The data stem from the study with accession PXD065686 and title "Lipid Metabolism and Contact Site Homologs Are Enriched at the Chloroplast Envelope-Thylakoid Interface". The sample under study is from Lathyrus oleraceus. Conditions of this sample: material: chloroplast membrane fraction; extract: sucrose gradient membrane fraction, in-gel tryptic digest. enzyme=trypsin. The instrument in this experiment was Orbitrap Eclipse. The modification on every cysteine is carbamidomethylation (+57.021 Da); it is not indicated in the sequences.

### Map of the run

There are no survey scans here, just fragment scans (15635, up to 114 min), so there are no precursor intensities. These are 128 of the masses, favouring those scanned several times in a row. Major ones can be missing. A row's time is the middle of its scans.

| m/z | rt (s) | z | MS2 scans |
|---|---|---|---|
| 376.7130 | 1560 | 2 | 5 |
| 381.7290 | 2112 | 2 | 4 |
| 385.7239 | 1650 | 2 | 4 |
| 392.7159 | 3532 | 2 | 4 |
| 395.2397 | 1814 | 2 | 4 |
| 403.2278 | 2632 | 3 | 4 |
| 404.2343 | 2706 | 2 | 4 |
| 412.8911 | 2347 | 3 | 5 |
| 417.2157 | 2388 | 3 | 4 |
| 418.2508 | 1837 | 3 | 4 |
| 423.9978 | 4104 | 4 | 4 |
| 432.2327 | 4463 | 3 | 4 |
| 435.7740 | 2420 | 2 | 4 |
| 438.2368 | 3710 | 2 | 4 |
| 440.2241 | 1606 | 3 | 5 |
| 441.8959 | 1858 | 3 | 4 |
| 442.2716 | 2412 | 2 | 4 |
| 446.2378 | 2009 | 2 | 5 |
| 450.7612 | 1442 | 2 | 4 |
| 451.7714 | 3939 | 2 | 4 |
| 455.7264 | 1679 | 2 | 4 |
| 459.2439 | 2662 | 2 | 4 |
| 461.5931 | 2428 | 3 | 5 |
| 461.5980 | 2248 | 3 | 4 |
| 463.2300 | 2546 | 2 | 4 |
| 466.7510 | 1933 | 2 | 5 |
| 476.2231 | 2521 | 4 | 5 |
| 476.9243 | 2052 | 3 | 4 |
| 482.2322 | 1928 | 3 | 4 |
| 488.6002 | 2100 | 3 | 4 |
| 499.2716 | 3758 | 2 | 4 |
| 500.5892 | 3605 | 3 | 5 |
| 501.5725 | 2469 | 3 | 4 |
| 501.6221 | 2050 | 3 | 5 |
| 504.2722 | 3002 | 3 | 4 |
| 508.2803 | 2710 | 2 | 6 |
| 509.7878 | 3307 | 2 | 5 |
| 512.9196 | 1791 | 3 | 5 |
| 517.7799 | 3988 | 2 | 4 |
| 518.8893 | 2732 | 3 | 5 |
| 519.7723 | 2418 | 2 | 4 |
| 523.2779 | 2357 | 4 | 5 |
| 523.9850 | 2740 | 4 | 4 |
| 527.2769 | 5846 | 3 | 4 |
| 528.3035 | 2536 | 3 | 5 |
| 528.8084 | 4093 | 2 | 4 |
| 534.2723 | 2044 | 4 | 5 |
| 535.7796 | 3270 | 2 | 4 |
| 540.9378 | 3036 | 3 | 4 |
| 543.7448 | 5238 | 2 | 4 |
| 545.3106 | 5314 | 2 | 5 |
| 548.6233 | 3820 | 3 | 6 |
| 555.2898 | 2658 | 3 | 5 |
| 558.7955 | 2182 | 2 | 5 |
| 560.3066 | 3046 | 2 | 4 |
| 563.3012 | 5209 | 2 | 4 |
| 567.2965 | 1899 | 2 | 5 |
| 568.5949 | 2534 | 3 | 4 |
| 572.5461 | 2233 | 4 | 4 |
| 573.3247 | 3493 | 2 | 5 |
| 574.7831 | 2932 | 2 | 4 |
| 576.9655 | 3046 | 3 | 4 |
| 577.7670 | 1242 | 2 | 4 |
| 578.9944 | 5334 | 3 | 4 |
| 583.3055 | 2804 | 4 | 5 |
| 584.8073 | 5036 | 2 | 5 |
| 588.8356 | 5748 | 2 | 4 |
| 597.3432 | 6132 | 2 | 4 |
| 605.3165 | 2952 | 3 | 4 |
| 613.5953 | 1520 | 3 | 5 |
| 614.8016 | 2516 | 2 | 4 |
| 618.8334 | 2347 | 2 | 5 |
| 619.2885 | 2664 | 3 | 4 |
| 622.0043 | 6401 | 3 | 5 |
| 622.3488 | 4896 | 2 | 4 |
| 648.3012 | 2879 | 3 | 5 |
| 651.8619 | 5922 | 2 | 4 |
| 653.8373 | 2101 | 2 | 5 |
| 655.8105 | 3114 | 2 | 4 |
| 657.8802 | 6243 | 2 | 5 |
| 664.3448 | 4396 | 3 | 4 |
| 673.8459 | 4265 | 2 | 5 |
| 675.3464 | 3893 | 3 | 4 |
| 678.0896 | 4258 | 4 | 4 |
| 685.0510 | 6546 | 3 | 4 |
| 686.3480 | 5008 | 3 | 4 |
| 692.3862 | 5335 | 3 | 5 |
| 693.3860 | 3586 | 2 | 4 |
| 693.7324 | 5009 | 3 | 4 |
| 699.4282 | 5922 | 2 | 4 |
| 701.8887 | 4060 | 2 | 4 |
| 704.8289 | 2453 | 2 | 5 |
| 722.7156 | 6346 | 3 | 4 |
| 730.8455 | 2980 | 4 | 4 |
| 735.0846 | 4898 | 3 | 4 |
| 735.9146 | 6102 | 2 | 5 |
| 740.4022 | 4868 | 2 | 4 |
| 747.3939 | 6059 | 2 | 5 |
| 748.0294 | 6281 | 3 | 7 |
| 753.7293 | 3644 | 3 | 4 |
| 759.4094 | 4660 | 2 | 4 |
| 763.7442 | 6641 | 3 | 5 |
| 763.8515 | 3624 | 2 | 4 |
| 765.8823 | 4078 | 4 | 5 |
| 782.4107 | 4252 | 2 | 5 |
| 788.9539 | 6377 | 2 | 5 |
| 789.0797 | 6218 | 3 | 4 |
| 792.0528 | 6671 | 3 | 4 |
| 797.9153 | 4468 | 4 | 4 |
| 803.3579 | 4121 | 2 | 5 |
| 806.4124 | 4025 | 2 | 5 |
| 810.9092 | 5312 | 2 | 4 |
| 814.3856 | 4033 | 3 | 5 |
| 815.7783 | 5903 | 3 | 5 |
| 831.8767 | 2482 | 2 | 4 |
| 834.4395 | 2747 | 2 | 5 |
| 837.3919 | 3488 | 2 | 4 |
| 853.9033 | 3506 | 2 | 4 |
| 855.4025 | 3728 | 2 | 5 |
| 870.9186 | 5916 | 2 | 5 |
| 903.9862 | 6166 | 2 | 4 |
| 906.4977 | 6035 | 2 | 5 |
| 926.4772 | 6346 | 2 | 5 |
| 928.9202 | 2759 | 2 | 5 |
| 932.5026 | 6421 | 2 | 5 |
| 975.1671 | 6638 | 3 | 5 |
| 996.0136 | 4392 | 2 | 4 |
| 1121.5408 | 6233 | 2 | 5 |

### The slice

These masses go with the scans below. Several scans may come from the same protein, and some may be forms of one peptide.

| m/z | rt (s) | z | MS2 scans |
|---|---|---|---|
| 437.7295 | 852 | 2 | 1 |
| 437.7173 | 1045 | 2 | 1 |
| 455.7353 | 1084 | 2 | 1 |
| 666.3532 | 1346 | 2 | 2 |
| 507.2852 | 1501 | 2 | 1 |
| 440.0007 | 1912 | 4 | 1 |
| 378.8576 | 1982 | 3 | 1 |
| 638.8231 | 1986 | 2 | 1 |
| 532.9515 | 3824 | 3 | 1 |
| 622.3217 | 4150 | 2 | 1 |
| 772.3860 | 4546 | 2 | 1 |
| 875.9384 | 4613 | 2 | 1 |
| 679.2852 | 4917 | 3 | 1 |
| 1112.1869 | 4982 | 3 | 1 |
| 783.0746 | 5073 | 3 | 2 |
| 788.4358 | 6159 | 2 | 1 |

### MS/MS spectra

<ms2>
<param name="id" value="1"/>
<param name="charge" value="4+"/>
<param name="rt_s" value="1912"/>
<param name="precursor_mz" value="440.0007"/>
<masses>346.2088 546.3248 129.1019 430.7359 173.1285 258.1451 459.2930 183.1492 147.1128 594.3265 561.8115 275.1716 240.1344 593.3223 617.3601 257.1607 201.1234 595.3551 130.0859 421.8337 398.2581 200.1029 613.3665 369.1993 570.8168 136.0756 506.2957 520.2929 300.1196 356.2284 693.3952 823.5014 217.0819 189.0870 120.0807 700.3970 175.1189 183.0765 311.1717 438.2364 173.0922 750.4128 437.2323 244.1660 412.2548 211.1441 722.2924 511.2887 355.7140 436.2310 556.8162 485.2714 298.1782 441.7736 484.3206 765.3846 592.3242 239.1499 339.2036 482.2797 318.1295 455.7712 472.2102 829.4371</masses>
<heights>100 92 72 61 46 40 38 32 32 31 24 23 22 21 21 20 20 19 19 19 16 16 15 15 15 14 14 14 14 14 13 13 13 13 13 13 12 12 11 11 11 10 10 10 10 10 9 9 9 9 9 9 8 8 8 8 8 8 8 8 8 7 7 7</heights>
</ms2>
Call: KNLKEPISETASLAQK (prob. 0.99)
Protein: Transmembrane protein (KIW84_071498, A0A9D4ZTS6)
Explained peaks:
129.1019,y1-H2O
130.0859,y1-NH3
147.1128,y1
173.0922,internal-TA
173.1285,internal-IS-CO
183.1492,internal-PI-CO
189.0870,internal-SE-CO
200.1029,internal-AQ
201.1234,internal-IS
211.1441,internal-PI
217.0819,internal-SE
257.1607,y2-H2O
258.1451,y2-NH3
275.1716,y2
298.1782,b5-H2O^2+
300.1196,internal-SET-H2O
318.1295,internal-SET
339.2036,b3-NH3
346.2088,y3
355.7140,b6^2+
356.2284,b3
412.2548,b7^2+
455.7712,b8^2+
459.2930,y4
484.3206,b4
485.2714,internal-NLKE
511.2887,b9-H2O^2+
520.2929,b9^2+
546.3248,y5
561.8115,b10-H2O^2+
570.8168,b10^2+
595.3551,b5-H2O
613.3665,b5
617.3601,y6
693.3952,b6-NH3
700.3970,y7-H2O
823.5014,b7
829.4371,y8-H2O

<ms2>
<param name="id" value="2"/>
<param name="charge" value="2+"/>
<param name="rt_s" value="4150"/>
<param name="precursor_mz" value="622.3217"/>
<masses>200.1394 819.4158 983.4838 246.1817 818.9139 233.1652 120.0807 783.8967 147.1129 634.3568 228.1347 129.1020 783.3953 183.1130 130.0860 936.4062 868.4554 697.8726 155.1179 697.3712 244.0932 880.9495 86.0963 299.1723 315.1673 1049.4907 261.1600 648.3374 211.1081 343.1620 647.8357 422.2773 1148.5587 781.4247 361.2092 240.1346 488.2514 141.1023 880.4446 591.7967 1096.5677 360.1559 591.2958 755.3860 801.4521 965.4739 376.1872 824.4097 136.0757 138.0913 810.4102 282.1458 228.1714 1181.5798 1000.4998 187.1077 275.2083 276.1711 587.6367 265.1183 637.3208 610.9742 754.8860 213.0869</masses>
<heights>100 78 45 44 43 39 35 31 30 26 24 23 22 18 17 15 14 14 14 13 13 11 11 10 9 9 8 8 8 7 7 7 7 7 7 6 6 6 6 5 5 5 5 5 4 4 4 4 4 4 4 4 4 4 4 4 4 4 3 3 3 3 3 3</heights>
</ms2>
Call: FLDSFPDFKK (prob. 0.99)
Protein: Uncharacterized protein (KIW84_054176, A0A9D5AHZ8)
Explained peaks:
86.0963,immonium L/I
120.0807,immonium F
129.1020,y1-H2O
130.0860,y1-NH3
147.1129,y1
233.1652,a2
261.1600,b2
275.2083,y2
360.1559,internal-FPD
376.1872,b3
422.2773,y3
488.2514,internal-PDFK
634.3568,y5
781.4247,y6
868.4554,y7
965.4739,y8-H2O
983.4838,y8
1096.5677,y9
Further peaks fit a co-eluting peptide: NLAGDVIGTRTEFEDVK (3+, m/z 621.99): b2 228.1347, y2 246.1817, b3 299.1723, y3 361.2092, y5 637.3208, y10 1181.5798

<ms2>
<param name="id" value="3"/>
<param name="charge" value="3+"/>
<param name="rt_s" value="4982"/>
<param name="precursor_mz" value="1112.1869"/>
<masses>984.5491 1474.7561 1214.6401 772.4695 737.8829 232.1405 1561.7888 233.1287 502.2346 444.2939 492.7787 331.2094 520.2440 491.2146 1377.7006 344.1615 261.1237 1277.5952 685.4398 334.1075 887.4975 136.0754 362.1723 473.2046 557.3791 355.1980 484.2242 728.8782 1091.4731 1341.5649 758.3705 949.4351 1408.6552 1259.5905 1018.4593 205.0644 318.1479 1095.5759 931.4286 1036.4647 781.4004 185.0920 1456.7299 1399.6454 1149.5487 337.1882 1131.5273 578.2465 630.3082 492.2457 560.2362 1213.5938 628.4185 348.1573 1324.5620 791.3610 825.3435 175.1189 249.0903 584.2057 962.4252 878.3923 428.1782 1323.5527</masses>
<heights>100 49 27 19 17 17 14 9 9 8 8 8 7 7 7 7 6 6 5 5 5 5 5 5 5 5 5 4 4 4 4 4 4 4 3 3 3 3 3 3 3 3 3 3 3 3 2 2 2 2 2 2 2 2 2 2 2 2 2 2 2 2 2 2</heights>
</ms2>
Call: GLTTM[+15.9949]PSSSASLQGM[+15.9949]EYSPYTEPDSGALLVGR (prob. 0.99)
Protein: Transmembrane protein (KIW84_052098, A0A9D4WQU3)
Explained peaks:
136.0754,immonium Y
175.1189,y1
185.0920,internal-PS
205.0644,internal-GM[+15.9949]
232.1405,y2
233.1287,internal-PY-CO
249.0903,internal-TM[+15.9949]
261.1237,internal-PY
331.2094,y3
334.1075,internal-GM[+15.9949]E
344.1615,internal-PYT-H2O
348.1573,internal-YSP
355.1980,b4-H2O
362.1723,internal-PYT
428.1782,internal-PDSGA
444.2939,y4
491.2146,internal-PYTE
492.7787,y10^2+
502.2346,b5-H2O
520.2440,b5
557.3791,y5
628.4185,y6
685.4398,y7
728.8782,y14-H2O^2+
737.8829,y14^2+
772.4695,y8
781.4004,y15^2+
791.3610,b8
878.3923,b9
887.4975,y9
931.4286,b10-H2O
949.4351,b10
984.5491,y10
1018.4593,b11-H2O
1036.4647,b11
1095.5759,y11-H2O
1131.5273,b12-H2O
1149.5487,b12
1214.6401,y12
1259.5905,b13-H2O
1377.7006,y13
1399.6454,y27-NH3^2+
1474.7561,y14
1561.7888,y15

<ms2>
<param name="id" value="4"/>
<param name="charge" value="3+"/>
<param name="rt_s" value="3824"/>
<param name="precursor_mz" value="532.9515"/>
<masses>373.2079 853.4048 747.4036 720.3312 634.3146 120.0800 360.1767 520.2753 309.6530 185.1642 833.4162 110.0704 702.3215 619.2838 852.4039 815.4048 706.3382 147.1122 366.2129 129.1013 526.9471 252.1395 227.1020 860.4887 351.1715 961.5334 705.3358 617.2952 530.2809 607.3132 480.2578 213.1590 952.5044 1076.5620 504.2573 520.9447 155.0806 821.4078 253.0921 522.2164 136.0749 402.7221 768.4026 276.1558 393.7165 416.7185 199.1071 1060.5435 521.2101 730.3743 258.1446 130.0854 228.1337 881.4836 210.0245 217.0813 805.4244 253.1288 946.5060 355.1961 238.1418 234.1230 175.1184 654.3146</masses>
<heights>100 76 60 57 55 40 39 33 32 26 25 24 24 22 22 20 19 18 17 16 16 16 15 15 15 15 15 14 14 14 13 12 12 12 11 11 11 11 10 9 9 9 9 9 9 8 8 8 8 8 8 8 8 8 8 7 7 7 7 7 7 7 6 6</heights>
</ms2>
Call: QAAIHDTILNFPEK (prob. 0.99)
Protein: ABC transporter B member 25 (KIW84_021583, A0A9D4Y885)
Explained peaks:
110.0704,immonium H
120.0800,immonium F
129.1013,y1-H2O
130.0854,y1-NH3
147.1122,y1
199.1071,internal-PE-CO
217.0813,internal-DT
227.1020,internal-PE
228.1337,internal-LN
252.1395,b5-H2O^2+
253.0921,internal-HD
253.1288,b3-H2O
258.1446,y2-H2O
276.1558,y2
309.6530,b6-H2O^2+
355.1961,y3-H2O
360.1767,b7-H2O^2+
366.2129,b4-H2O
373.2079,y3
416.7185,b8-H2O^2+
504.2573,b5-NH3
520.2753,y4
526.9471,precursor-H2O^3+
530.2809,b10-H2O^2+
607.3132,y10^2+
617.2952,y5-NH3
619.2838,b6-NH3
634.3146,y5
720.3312,b7-NH3
730.3743,y6-NH3
747.4036,y6
833.4162,b8-NH3
860.4887,y7
946.5060,b9-NH3
961.5334,y8
1060.5435,b10-NH3
1076.5620,y9

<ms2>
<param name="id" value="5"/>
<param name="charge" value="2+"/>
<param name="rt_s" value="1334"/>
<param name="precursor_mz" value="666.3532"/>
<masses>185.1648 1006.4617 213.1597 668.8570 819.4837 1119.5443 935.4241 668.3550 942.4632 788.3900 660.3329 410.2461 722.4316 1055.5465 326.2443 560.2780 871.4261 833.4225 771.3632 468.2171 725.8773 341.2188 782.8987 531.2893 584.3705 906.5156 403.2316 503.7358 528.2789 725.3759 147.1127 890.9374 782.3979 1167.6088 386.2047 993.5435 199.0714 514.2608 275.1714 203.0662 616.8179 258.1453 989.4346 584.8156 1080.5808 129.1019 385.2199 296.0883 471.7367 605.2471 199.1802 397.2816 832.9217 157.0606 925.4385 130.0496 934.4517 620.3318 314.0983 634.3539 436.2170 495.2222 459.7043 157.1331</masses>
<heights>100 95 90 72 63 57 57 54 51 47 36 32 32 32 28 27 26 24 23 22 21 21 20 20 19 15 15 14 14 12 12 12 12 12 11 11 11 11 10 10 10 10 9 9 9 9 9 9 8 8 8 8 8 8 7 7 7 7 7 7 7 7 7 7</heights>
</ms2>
Call: VLLAM[+15.9949]QEQQQK (prob. 0.99)
Protein: Transmembrane protein (KIW84_071498, A0A9D4ZTS6)
Explained peaks:
129.1019,y1-H2O
147.1127,y1
185.1648,a2
213.1597,b2
258.1453,y2-NH3
275.1714,y2
326.2443,b3
385.2199,y3-H2O
386.2047,y3-NH3
397.2816,b4
403.2316,y3
436.2170,y7-CH4SO^2+
459.7043,y7-NH3^2+
468.2171,y7^2+
471.7367,y8-CH4SO^2+
495.2222,y8-NH3^2+
503.7358,y8^2+
514.2608,y4-NH3
528.2789,y9-CH4SO^2+
531.2893,y4
560.2780,y9^2+
616.8179,y10^2+
634.3539,precursor-CH4SO^2+
660.3329,y5
771.3632,y6-NH3
788.3900,y6
871.4261,y7-CH4SO
935.4241,y7
942.4632,y8-CH4SO
989.4346,y8-NH3
993.5435,b9-CH4SO
1006.4617,y8
1055.5465,y9-CH4SO
1119.5443,y9

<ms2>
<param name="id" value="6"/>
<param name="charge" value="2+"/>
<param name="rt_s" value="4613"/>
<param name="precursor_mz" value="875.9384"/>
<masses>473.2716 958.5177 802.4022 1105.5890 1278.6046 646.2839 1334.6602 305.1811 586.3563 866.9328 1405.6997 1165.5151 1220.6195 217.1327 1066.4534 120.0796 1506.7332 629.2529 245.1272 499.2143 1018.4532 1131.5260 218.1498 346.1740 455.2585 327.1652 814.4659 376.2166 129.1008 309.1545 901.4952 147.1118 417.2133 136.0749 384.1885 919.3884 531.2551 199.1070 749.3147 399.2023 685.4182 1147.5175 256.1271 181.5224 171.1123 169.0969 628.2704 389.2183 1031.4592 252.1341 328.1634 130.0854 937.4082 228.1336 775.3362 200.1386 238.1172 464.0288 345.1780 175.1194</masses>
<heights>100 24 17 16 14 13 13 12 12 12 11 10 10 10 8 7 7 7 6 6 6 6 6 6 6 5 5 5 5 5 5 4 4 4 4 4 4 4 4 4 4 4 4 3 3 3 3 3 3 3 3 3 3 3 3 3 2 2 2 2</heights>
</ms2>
Call: FPTANDFGSEVIPASAK (prob. 0.99)
Protein: Glucose-1-phosphate adenylyltransferase (KIW84_040216, A0A9D5AJT3)
Explained peaks:
120.0796,immonium F
129.1008,y1-H2O
130.0854,y1-NH3
147.1118,y1
169.0969,internal-PA
171.1123,internal-PT-CO
199.1070,internal-PT
200.1386,y2-H2O
217.1327,a2
218.1498,y2
238.1172,internal-PAS-H2O
245.1272,b2
256.1271,internal-PAS
305.1811,y3
327.1652,internal-PASA
328.1634,b3-H2O
346.1740,b3
376.2166,y4
384.1885,internal-PTAN
389.2183,a4
399.2023,b4-H2O
417.2133,b4
455.2585,y5-H2O
473.2716,y5
499.2143,internal-PTAND
531.2551,b5
586.3563,y6
628.2704,b6-H2O
629.2529,b6-NH3
646.2839,b6
685.4182,y7
775.3362,b7-H2O
802.4022,y16^2+
814.4659,y8
866.9328,precursor-H2O^2+
901.4952,y9
919.3884,b9-H2O
937.4082,b9
958.5177,y10
1066.4534,b10
1105.5890,y11
1147.5175,b11-H2O
1165.5151,b11
1220.6195,y12
1278.6046,b12
1334.6602,y13
1405.6997,y14
1506.7332,y15

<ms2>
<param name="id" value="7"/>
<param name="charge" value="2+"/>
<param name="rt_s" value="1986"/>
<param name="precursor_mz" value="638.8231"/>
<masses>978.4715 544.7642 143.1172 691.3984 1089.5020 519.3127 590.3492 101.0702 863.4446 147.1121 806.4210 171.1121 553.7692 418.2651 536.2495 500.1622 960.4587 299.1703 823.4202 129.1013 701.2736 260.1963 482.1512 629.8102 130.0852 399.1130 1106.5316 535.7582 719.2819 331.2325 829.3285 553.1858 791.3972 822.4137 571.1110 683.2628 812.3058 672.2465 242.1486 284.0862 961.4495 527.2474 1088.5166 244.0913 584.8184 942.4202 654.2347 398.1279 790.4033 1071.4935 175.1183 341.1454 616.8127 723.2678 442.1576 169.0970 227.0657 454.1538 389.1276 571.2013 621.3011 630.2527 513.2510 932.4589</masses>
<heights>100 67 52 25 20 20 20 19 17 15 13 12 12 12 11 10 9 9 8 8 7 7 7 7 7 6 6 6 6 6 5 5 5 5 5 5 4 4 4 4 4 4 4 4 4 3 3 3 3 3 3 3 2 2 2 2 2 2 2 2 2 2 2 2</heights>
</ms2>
Call: GLQN[+0.9840]GDTATSAIK (prob. 0.99)
Protein: glutamate synthase (ferredoxin) (KIW84_032656, A0A9D4XTP6)
Explained peaks:
101.0702,immonium Q
129.1013,y1-H2O
130.0852,y1-NH3
143.1172,a2
147.1121,y1
171.1121,b2
242.1486,internal-LQ
244.0913,internal-QN[+0.9840]
260.1963,y2
299.1703,b3
331.2325,y3
389.1276,internal-N[+0.9840]GDT
418.2651,y4
519.3127,y5
544.7642,y11-H2O^2+
553.7692,y11^2+
590.3492,y6
629.8102,precursor-H2O^2+
691.3984,y7
806.4210,y8
863.4446,y9
960.4587,y10-H2O
961.4495,y10-NH3
978.4715,y10
1088.5166,y11-H2O
1089.5020,y11-NH3
1106.5316,y11

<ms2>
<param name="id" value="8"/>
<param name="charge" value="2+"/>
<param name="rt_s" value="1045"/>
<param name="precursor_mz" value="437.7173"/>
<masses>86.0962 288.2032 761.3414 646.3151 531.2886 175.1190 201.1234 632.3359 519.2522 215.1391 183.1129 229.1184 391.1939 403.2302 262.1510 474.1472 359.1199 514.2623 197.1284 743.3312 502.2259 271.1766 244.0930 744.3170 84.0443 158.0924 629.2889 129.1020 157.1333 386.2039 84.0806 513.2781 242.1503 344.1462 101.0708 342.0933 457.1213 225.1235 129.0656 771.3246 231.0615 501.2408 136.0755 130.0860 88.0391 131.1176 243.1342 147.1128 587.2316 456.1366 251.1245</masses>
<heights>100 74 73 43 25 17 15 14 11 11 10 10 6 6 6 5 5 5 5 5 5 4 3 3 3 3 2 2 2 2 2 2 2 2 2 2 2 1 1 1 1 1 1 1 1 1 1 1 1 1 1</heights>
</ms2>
Call: IDDQDIR (prob. 0.99)
Protein: ABC transporter B member 25 (KIW84_021583, A0A9D4Y885)
Explained peaks:
84.0443,immonium Q-NH3
86.0962,immonium L/I
88.0391,immonium D
101.0708,immonium Q
158.0924,y1-NH3
175.1190,y1
201.1234,a2
229.1184,b2
231.0615,internal-DD
244.0930,internal-DQ
271.1766,y2-NH3
288.2032,y2
344.1462,b3
359.1199,internal-DDQ
386.2039,y3-NH3
403.2302,y3
474.1472,internal-DDQD
513.2781,y4-H2O
514.2623,y4-NH3
531.2886,y4
587.2316,b5
629.2889,y5-NH3
646.3151,y5
743.3312,y6-H2O
744.3170,y6-NH3
761.3414,y6

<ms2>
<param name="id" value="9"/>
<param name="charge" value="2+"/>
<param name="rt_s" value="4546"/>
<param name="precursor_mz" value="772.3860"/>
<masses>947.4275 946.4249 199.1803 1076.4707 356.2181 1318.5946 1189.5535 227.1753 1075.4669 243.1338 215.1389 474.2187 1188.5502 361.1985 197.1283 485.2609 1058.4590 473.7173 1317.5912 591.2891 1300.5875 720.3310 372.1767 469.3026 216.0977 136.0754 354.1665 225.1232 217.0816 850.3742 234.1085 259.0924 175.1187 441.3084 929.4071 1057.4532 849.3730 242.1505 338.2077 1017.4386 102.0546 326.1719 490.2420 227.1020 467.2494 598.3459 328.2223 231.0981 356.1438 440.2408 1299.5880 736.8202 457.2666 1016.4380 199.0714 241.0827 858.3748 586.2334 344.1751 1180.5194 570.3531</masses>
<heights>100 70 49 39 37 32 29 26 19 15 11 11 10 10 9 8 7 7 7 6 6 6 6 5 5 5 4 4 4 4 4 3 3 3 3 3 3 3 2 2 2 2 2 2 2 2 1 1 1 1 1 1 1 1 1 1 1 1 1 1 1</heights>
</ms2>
Call: LIEIEPEETEWR (prob. 0.99)
Protein: Chloroplast lumen common family protein (KIW84_031785, A0A9D5B0S9)
Explained peaks:
102.0546,immonium E
175.1187,y1
199.1803,a2
215.1389,internal-IE-CO
225.1232,internal-IE-H2O
227.1020,internal-EP
227.1753,b2
231.0981,internal-ET
241.0827,internal-EE-H2O
243.1338,internal-IE
259.0924,internal-EE
328.2223,a3
338.2077,b3-H2O
344.1751,y2-NH3
354.1665,internal-EIE-H2O
356.1438,internal-EPE
356.2181,b3
361.1985,y2
372.1767,internal-EIE
441.3084,a4
469.3026,b4
473.7173,y7^2+
485.2609,internal-IEIE
490.2420,y3
570.3531,a5
586.2334,internal-PEETE
591.2891,y4
598.3459,b5
720.3310,y5
849.3730,y6
929.4071,y7-NH3
946.4249,y7
1057.4532,y8-H2O
1075.4669,y8
1188.5502,y9
1299.5880,y10-H2O
1317.5912,y10

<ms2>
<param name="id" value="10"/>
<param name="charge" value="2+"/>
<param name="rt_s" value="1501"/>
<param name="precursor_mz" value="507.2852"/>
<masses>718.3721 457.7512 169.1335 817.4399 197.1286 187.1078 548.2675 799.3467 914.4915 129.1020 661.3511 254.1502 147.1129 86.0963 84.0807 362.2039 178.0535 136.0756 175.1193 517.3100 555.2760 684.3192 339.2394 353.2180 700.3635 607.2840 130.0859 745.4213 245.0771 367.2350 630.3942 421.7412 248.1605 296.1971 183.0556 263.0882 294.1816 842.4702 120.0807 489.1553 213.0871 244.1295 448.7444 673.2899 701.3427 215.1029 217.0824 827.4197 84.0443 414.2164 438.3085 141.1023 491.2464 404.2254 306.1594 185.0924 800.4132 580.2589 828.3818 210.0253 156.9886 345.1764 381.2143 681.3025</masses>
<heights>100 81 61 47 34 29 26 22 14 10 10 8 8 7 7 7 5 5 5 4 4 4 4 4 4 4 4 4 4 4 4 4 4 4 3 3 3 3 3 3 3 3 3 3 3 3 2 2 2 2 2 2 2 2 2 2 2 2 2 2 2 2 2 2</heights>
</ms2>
Call: VPVGIGENTK (prob. 0.99)
Protein: Glucose-1-phosphate adenylyltransferase (KIW84_040216, A0A9D5AJT3)
Explained peaks:
84.0443,immonium E-H2O
84.0807,immonium K-NH3
86.0963,immonium L/I
129.1020,y1-H2O
130.0859,y1-NH3
147.1129,y1
169.1335,a2
197.1286,b2
248.1605,y2
254.1502,internal-PVG
296.1971,b3
345.1764,y3-NH3
353.2180,b4
362.2039,y3
367.2350,internal-PVGI
448.7444,y9-H2O^2+
457.7512,y9^2+
491.2464,y4
548.2675,y5
661.3511,y6
700.3635,y7-H2O
701.3427,y7-NH3
718.3721,y7
800.4132,y8-NH3
817.4399,y8
914.4915,y9

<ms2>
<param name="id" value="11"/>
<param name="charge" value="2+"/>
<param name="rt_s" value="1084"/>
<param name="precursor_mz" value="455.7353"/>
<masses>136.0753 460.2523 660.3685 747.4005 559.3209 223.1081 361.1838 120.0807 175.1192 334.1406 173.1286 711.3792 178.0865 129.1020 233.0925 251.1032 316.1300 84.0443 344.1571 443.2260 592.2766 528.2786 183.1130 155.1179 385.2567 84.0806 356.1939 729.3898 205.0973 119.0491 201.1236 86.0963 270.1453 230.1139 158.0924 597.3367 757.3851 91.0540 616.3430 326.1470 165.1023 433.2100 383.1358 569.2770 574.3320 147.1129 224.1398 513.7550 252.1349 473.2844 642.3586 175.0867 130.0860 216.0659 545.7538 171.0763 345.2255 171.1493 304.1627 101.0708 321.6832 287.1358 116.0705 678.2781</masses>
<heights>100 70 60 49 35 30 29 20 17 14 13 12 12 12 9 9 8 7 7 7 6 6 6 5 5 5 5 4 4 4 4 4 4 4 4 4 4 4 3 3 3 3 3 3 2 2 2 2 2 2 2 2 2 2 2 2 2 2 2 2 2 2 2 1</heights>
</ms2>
Call: YSTVVGER (prob. 0.99)
Protein: ABC transporter B member 25 (KIW84_021583, A0A9D4Y885)
Explained peaks:
84.0443,immonium E-H2O
136.0753,immonium Y
158.0924,y1-NH3
173.1286,internal-TV-CO
175.1192,y1
183.1130,internal-TV-H2O
201.1236,internal-TV
223.1081,a2
233.0925,b2-H2O
251.1032,b2
287.1358,y2-NH3
304.1627,y2
321.6832,y6-H2O^2+
334.1406,b3-H2O
344.1571,y3-NH3
361.1838,y3
433.2100,b4-H2O
443.2260,y4-NH3
460.2523,y4
559.3209,y5
642.3586,y6-H2O
660.3685,y6
729.3898,y7-H2O
747.4005,y7

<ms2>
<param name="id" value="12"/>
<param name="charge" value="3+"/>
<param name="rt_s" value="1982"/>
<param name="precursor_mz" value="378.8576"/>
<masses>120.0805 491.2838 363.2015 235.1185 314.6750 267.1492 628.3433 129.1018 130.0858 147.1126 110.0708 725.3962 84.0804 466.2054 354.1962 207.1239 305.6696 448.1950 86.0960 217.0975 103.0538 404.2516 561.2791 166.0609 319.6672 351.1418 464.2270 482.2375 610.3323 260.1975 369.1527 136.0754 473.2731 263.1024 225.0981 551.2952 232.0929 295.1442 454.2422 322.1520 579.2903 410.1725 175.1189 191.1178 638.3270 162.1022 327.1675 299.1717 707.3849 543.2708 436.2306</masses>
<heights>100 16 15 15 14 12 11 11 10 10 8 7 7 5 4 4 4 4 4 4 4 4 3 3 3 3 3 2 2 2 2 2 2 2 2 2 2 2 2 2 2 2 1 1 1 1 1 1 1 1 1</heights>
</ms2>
Call: FFDPHSGSIK (prob. 0.99)
Protein: ABC transporter B member 25 (KIW84_021583, A0A9D4Y885)
Explained peaks:
84.0804,immonium K-NH3
86.0960,immonium L/I
110.0708,immonium H
120.0805,immonium F
129.1018,y1-H2O
130.0858,y1-NH3
147.1126,y1
207.1239,internal-PH-CO
225.0981,internal-HS
232.0929,internal-SGS
235.1185,internal-PH
260.1975,y2
263.1024,internal-FD
267.1492,a2
295.1442,b2
305.6696,y6-H2O^2+
314.6750,y6^2+
322.1520,internal-PHS
354.1962,y7-H2O^2+
363.2015,y7^2+
369.1527,internal-HSGS
404.2516,y4
410.1725,b3
466.2054,internal-PHSGS
473.2731,y5-H2O
491.2838,y5
579.2903,internal-PHSGSI
610.3323,y6-H2O
628.3433,y6
707.3849,y7-H2O
725.3962,y7

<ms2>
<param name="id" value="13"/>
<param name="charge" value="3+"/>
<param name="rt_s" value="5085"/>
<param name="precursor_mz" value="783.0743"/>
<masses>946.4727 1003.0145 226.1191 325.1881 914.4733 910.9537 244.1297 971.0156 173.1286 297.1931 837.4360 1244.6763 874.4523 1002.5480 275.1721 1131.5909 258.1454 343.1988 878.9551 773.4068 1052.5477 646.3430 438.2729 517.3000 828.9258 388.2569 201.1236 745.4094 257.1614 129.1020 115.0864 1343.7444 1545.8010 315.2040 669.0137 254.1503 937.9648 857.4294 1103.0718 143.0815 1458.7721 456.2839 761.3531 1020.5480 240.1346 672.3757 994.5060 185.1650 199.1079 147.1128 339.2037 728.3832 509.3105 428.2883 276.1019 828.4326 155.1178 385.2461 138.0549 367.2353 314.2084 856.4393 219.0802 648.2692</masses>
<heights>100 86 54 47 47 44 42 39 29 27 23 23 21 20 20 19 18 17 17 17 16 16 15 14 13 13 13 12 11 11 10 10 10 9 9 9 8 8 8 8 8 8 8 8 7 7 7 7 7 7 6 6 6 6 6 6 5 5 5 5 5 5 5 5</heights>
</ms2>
Call: AATVLAM[+15.9949]QSDVLEKEVEEIQK (prob. 0.99)
Protein: Transmembrane protein (KIW84_071498, A0A9D4ZTS6)
Explained peaks:
115.0864,a2
129.1020,y1-H2O
143.0815,b2
147.1128,y1
173.1286,internal-TV-CO
201.1236,internal-TV
219.0802,internal-AM[+15.9949]
226.1191,b3-H2O
244.1297,b3
257.1614,y2-H2O
258.1454,y2-NH3
275.1721,y2
276.1019,internal-M[+15.9949]Q
314.2084,internal-TVL
315.2040,a4
325.1881,b4-H2O
343.1988,b4
385.2461,internal-ATVL
388.2569,y3
428.2883,a5
438.2729,b5-H2O
456.2839,b5
509.3105,b6-H2O
517.3000,y4
646.3430,y5
672.3757,y11^2+
728.3832,y6-NH3
745.4094,y6
773.4068,y13^2+
828.4326,y14-H2O^2+
828.9258,y14-NH3^2+
837.4360,y14^2+
856.4393,y7-H2O
857.4294,y7-NH3
874.4523,y7
878.9551,y15-CH4SO^2+
910.9537,y15^2+
914.4733,y16-CH4SO^2+
937.9648,y16-NH3^2+
946.4727,y16^2+
971.0156,y17-CH4SO^2+
994.5060,y17-NH3^2+
1002.5480,y8
1003.0145,y17^2+
1020.5480,y18-CH4SO^2+
1052.5477,y18^2+
1103.0718,y19^2+
1131.5909,y9
1244.6763,y10
1343.7444,y11
1458.7721,y12
1545.8010,y13

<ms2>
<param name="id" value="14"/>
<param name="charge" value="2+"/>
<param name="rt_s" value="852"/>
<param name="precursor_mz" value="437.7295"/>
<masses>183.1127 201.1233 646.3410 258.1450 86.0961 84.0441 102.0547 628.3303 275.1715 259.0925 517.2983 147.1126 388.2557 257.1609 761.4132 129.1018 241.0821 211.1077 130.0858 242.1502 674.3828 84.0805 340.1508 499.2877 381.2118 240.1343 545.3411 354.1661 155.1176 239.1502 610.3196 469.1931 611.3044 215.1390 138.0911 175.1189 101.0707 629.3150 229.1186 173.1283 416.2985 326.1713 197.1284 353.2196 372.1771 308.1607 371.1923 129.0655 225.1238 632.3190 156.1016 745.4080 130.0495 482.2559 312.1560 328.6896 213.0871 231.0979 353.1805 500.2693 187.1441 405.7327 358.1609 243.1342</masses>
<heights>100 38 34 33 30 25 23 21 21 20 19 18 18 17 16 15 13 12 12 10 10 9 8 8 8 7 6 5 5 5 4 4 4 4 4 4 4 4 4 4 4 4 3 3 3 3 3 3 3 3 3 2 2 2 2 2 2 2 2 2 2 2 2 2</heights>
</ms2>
Relative to scan 13, the neutral mass is about 1472.76 Da lighter. Shared peaks include scan 13's y1, y2, y3, y4, y5 and y6.
Call: EVEEIQK (prob. 0.99)
Protein: Transmembrane protein (KIW84_071498, A0A9D4ZTS6)
Explained peaks:
84.0441,immonium E-H2O
84.0805,immonium K-NH3
86.0961,immonium L/I
101.0707,immonium Q
102.0547,a1
129.1018,y1-H2O
130.0858,y1-NH3
147.1126,y1
201.1233,a2
211.1077,b2-H2O
215.1390,internal-EI-CO
225.1238,internal-EI-H2O
229.1186,b2
231.0979,internal-EE-CO
241.0821,internal-EE-H2O
242.1502,internal-IQ
243.1342,internal-EI
257.1609,y2-H2O
258.1450,y2-NH3
259.0925,internal-EE
275.1715,y2
340.1508,b3-H2O
353.1805,internal-EIQ-H2O
354.1661,internal-EEI-H2O
358.1609,b3
371.1923,internal-EIQ
372.1771,internal-EEI
388.2557,y3
469.1931,b4-H2O
499.2877,y4-H2O
500.2693,y4-NH3
517.2983,y4
628.3303,y5-H2O
629.3150,y5-NH3
646.3410,y5
745.4080,y6

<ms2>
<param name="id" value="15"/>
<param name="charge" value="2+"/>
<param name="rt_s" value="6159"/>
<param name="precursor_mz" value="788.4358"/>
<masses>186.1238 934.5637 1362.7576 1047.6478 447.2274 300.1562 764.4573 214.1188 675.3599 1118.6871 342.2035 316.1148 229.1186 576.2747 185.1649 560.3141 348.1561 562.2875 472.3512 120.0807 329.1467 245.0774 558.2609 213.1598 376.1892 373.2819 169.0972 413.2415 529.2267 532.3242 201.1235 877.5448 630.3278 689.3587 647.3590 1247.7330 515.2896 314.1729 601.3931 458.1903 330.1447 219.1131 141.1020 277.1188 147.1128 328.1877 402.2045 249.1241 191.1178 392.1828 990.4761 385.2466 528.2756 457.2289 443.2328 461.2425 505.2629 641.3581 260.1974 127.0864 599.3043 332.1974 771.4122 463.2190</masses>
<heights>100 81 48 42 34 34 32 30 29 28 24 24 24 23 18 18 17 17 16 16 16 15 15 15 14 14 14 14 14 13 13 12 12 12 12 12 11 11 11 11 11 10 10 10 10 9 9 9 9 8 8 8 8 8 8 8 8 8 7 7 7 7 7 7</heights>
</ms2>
Call: NVDEALGIYEVLIK (prob. 0.99)
Protein: Protein SLOW GREEN 1, chloroplastic (KIW84_072198, A0A9D4ZX40)
Explained peaks:
147.1128,y1
185.1649,internal-VL-CO
186.1238,a2
201.1235,internal-EV-CO
213.1598,internal-VL
214.1188,b2
229.1186,internal-EV
245.0774,internal-DE
260.1974,y2
314.1729,internal-EAL
316.1148,internal-DEA
329.1467,b3
342.2035,internal-EVL
373.2819,y3
392.1828,internal-YEV
458.1903,b4
463.2190,internal-GIYE
472.3512,y4
529.2267,b5
601.3931,y5
764.4573,y6
877.5448,y7
934.5637,y8
1047.6478,y9
1118.6871,y10
1247.7330,y11
1362.7576,y12

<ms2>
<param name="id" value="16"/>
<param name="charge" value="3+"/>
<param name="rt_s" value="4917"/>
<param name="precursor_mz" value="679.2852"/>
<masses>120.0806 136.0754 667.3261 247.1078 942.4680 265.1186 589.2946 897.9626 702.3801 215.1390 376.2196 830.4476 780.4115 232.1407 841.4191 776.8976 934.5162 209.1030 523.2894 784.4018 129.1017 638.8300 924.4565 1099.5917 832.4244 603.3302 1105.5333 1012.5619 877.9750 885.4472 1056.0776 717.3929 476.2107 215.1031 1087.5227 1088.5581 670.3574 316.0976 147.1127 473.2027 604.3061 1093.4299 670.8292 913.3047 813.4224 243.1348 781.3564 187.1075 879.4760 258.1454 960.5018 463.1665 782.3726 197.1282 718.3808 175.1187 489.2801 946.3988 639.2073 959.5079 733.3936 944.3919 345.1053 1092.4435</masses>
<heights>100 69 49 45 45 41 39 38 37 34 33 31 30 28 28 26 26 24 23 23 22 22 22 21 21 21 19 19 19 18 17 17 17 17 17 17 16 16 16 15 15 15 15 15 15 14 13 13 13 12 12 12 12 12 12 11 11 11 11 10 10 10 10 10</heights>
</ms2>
Call: EYFDDNM[+15.9949]YGTNFFTQK (prob. 0.99)
Protein: Chloroplast lumen common family protein (KIW84_031785, A0A9D5B0S9)
Explained peaks:
120.0806,immonium F
129.1017,y1-H2O
136.0754,immonium Y
147.1127,y1
258.1454,y2-NH3
265.1186,a2
345.1053,internal-DDN
376.2196,y3
523.2894,y4
670.3574,y5
784.4018,y6
885.4472,y7
913.3047,b7-H2O
924.4565,y8-H2O
942.4680,y8
1087.5227,y9-H2O
1105.5333,y9

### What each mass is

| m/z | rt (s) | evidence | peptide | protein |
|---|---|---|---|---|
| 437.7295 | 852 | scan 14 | EVEEIQK | Transmembrane protein (A0A9D4ZTS6) |
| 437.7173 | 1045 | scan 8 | IDDQDIR | ABC transporter B member 25 (A0A9D4Y885) |
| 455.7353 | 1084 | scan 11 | YSTVVGER | ABC transporter B member 25 (A0A9D4Y885) |
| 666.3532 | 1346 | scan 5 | VLLAM[+15.9949]QEQQQK | Transmembrane protein (A0A9D4ZTS6) |
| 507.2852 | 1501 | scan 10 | VPVGIGENTK | Glucose-1-phosphate adenylyltransferase (A0A9D5AJT3) |
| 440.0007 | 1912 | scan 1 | KNLKEPISETASLAQK | Transmembrane protein (A0A9D4ZTS6) |
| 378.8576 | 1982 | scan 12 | FFDPHSGSIK | ABC transporter B member 25 (A0A9D4Y885) |
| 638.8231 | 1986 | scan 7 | GLQN[+0.9840]GDTATSAIK | glutamate synthase (ferredoxin) (A0A9D4XTP6) |
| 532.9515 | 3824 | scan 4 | QAAIHDTILNFPEK | ABC transporter B member 25 (A0A9D4Y885) |
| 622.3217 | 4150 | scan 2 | FLDSFPDFKK | Uncharacterized protein (A0A9D5AHZ8) |
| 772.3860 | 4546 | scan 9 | LIEIEPEETEWR | Chloroplast lumen common family protein (A0A9D5B0S9) |
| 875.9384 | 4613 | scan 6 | FPTANDFGSEVIPASAK | Glucose-1-phosphate adenylyltransferase (A0A9D5AJT3) |
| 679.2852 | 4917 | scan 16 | EYFDDNM[+15.9949]YGTNFFTQK | Chloroplast lumen common family protein (A0A9D5B0S9) |
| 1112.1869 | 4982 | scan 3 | GLTTM[+15.9949]PSSSASLQGM[+15.9949]EYSPYTEPDSGALLVGR | Transmembrane protein (A0A9D4WQU3) |
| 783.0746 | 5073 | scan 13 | AATVLAM[+15.9949]QSDVLEKEVEEIQK | Transmembrane protein (A0A9D4ZTS6) |
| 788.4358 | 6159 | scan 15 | NVDEALGIYEVLIK | Protein SLOW GREEN 1, chloroplastic (A0A9D4ZX40) |

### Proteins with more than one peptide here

- Scans 1, 5, 13 and 14: 4 peptides of Transmembrane protein (KIW84_071498, A0A9D4ZTS6). These scans cover residues 182-197 and 201-232 of its 262 residues.
- Scans 4, 8, 11 and 12: 4 peptides of ABC transporter B member 25 (KIW84_021583, A0A9D4Y885). These scans cover residues 531-547 and 594-615 of its 732 residues.
- Scans 6 and 10: 2 peptides of Glucose-1-phosphate adenylyltransferase (KIW84_040216, A0A9D5AJT3). These scans cover residues 320-336 and 457-466 of its 521 residues.
- Scans 9 and 16: 2 peptides of Chloroplast lumen common family protein (KIW84_031785, A0A9D5B0S9). These scans cover residues 171-182 and 332-347 of its 357 residues.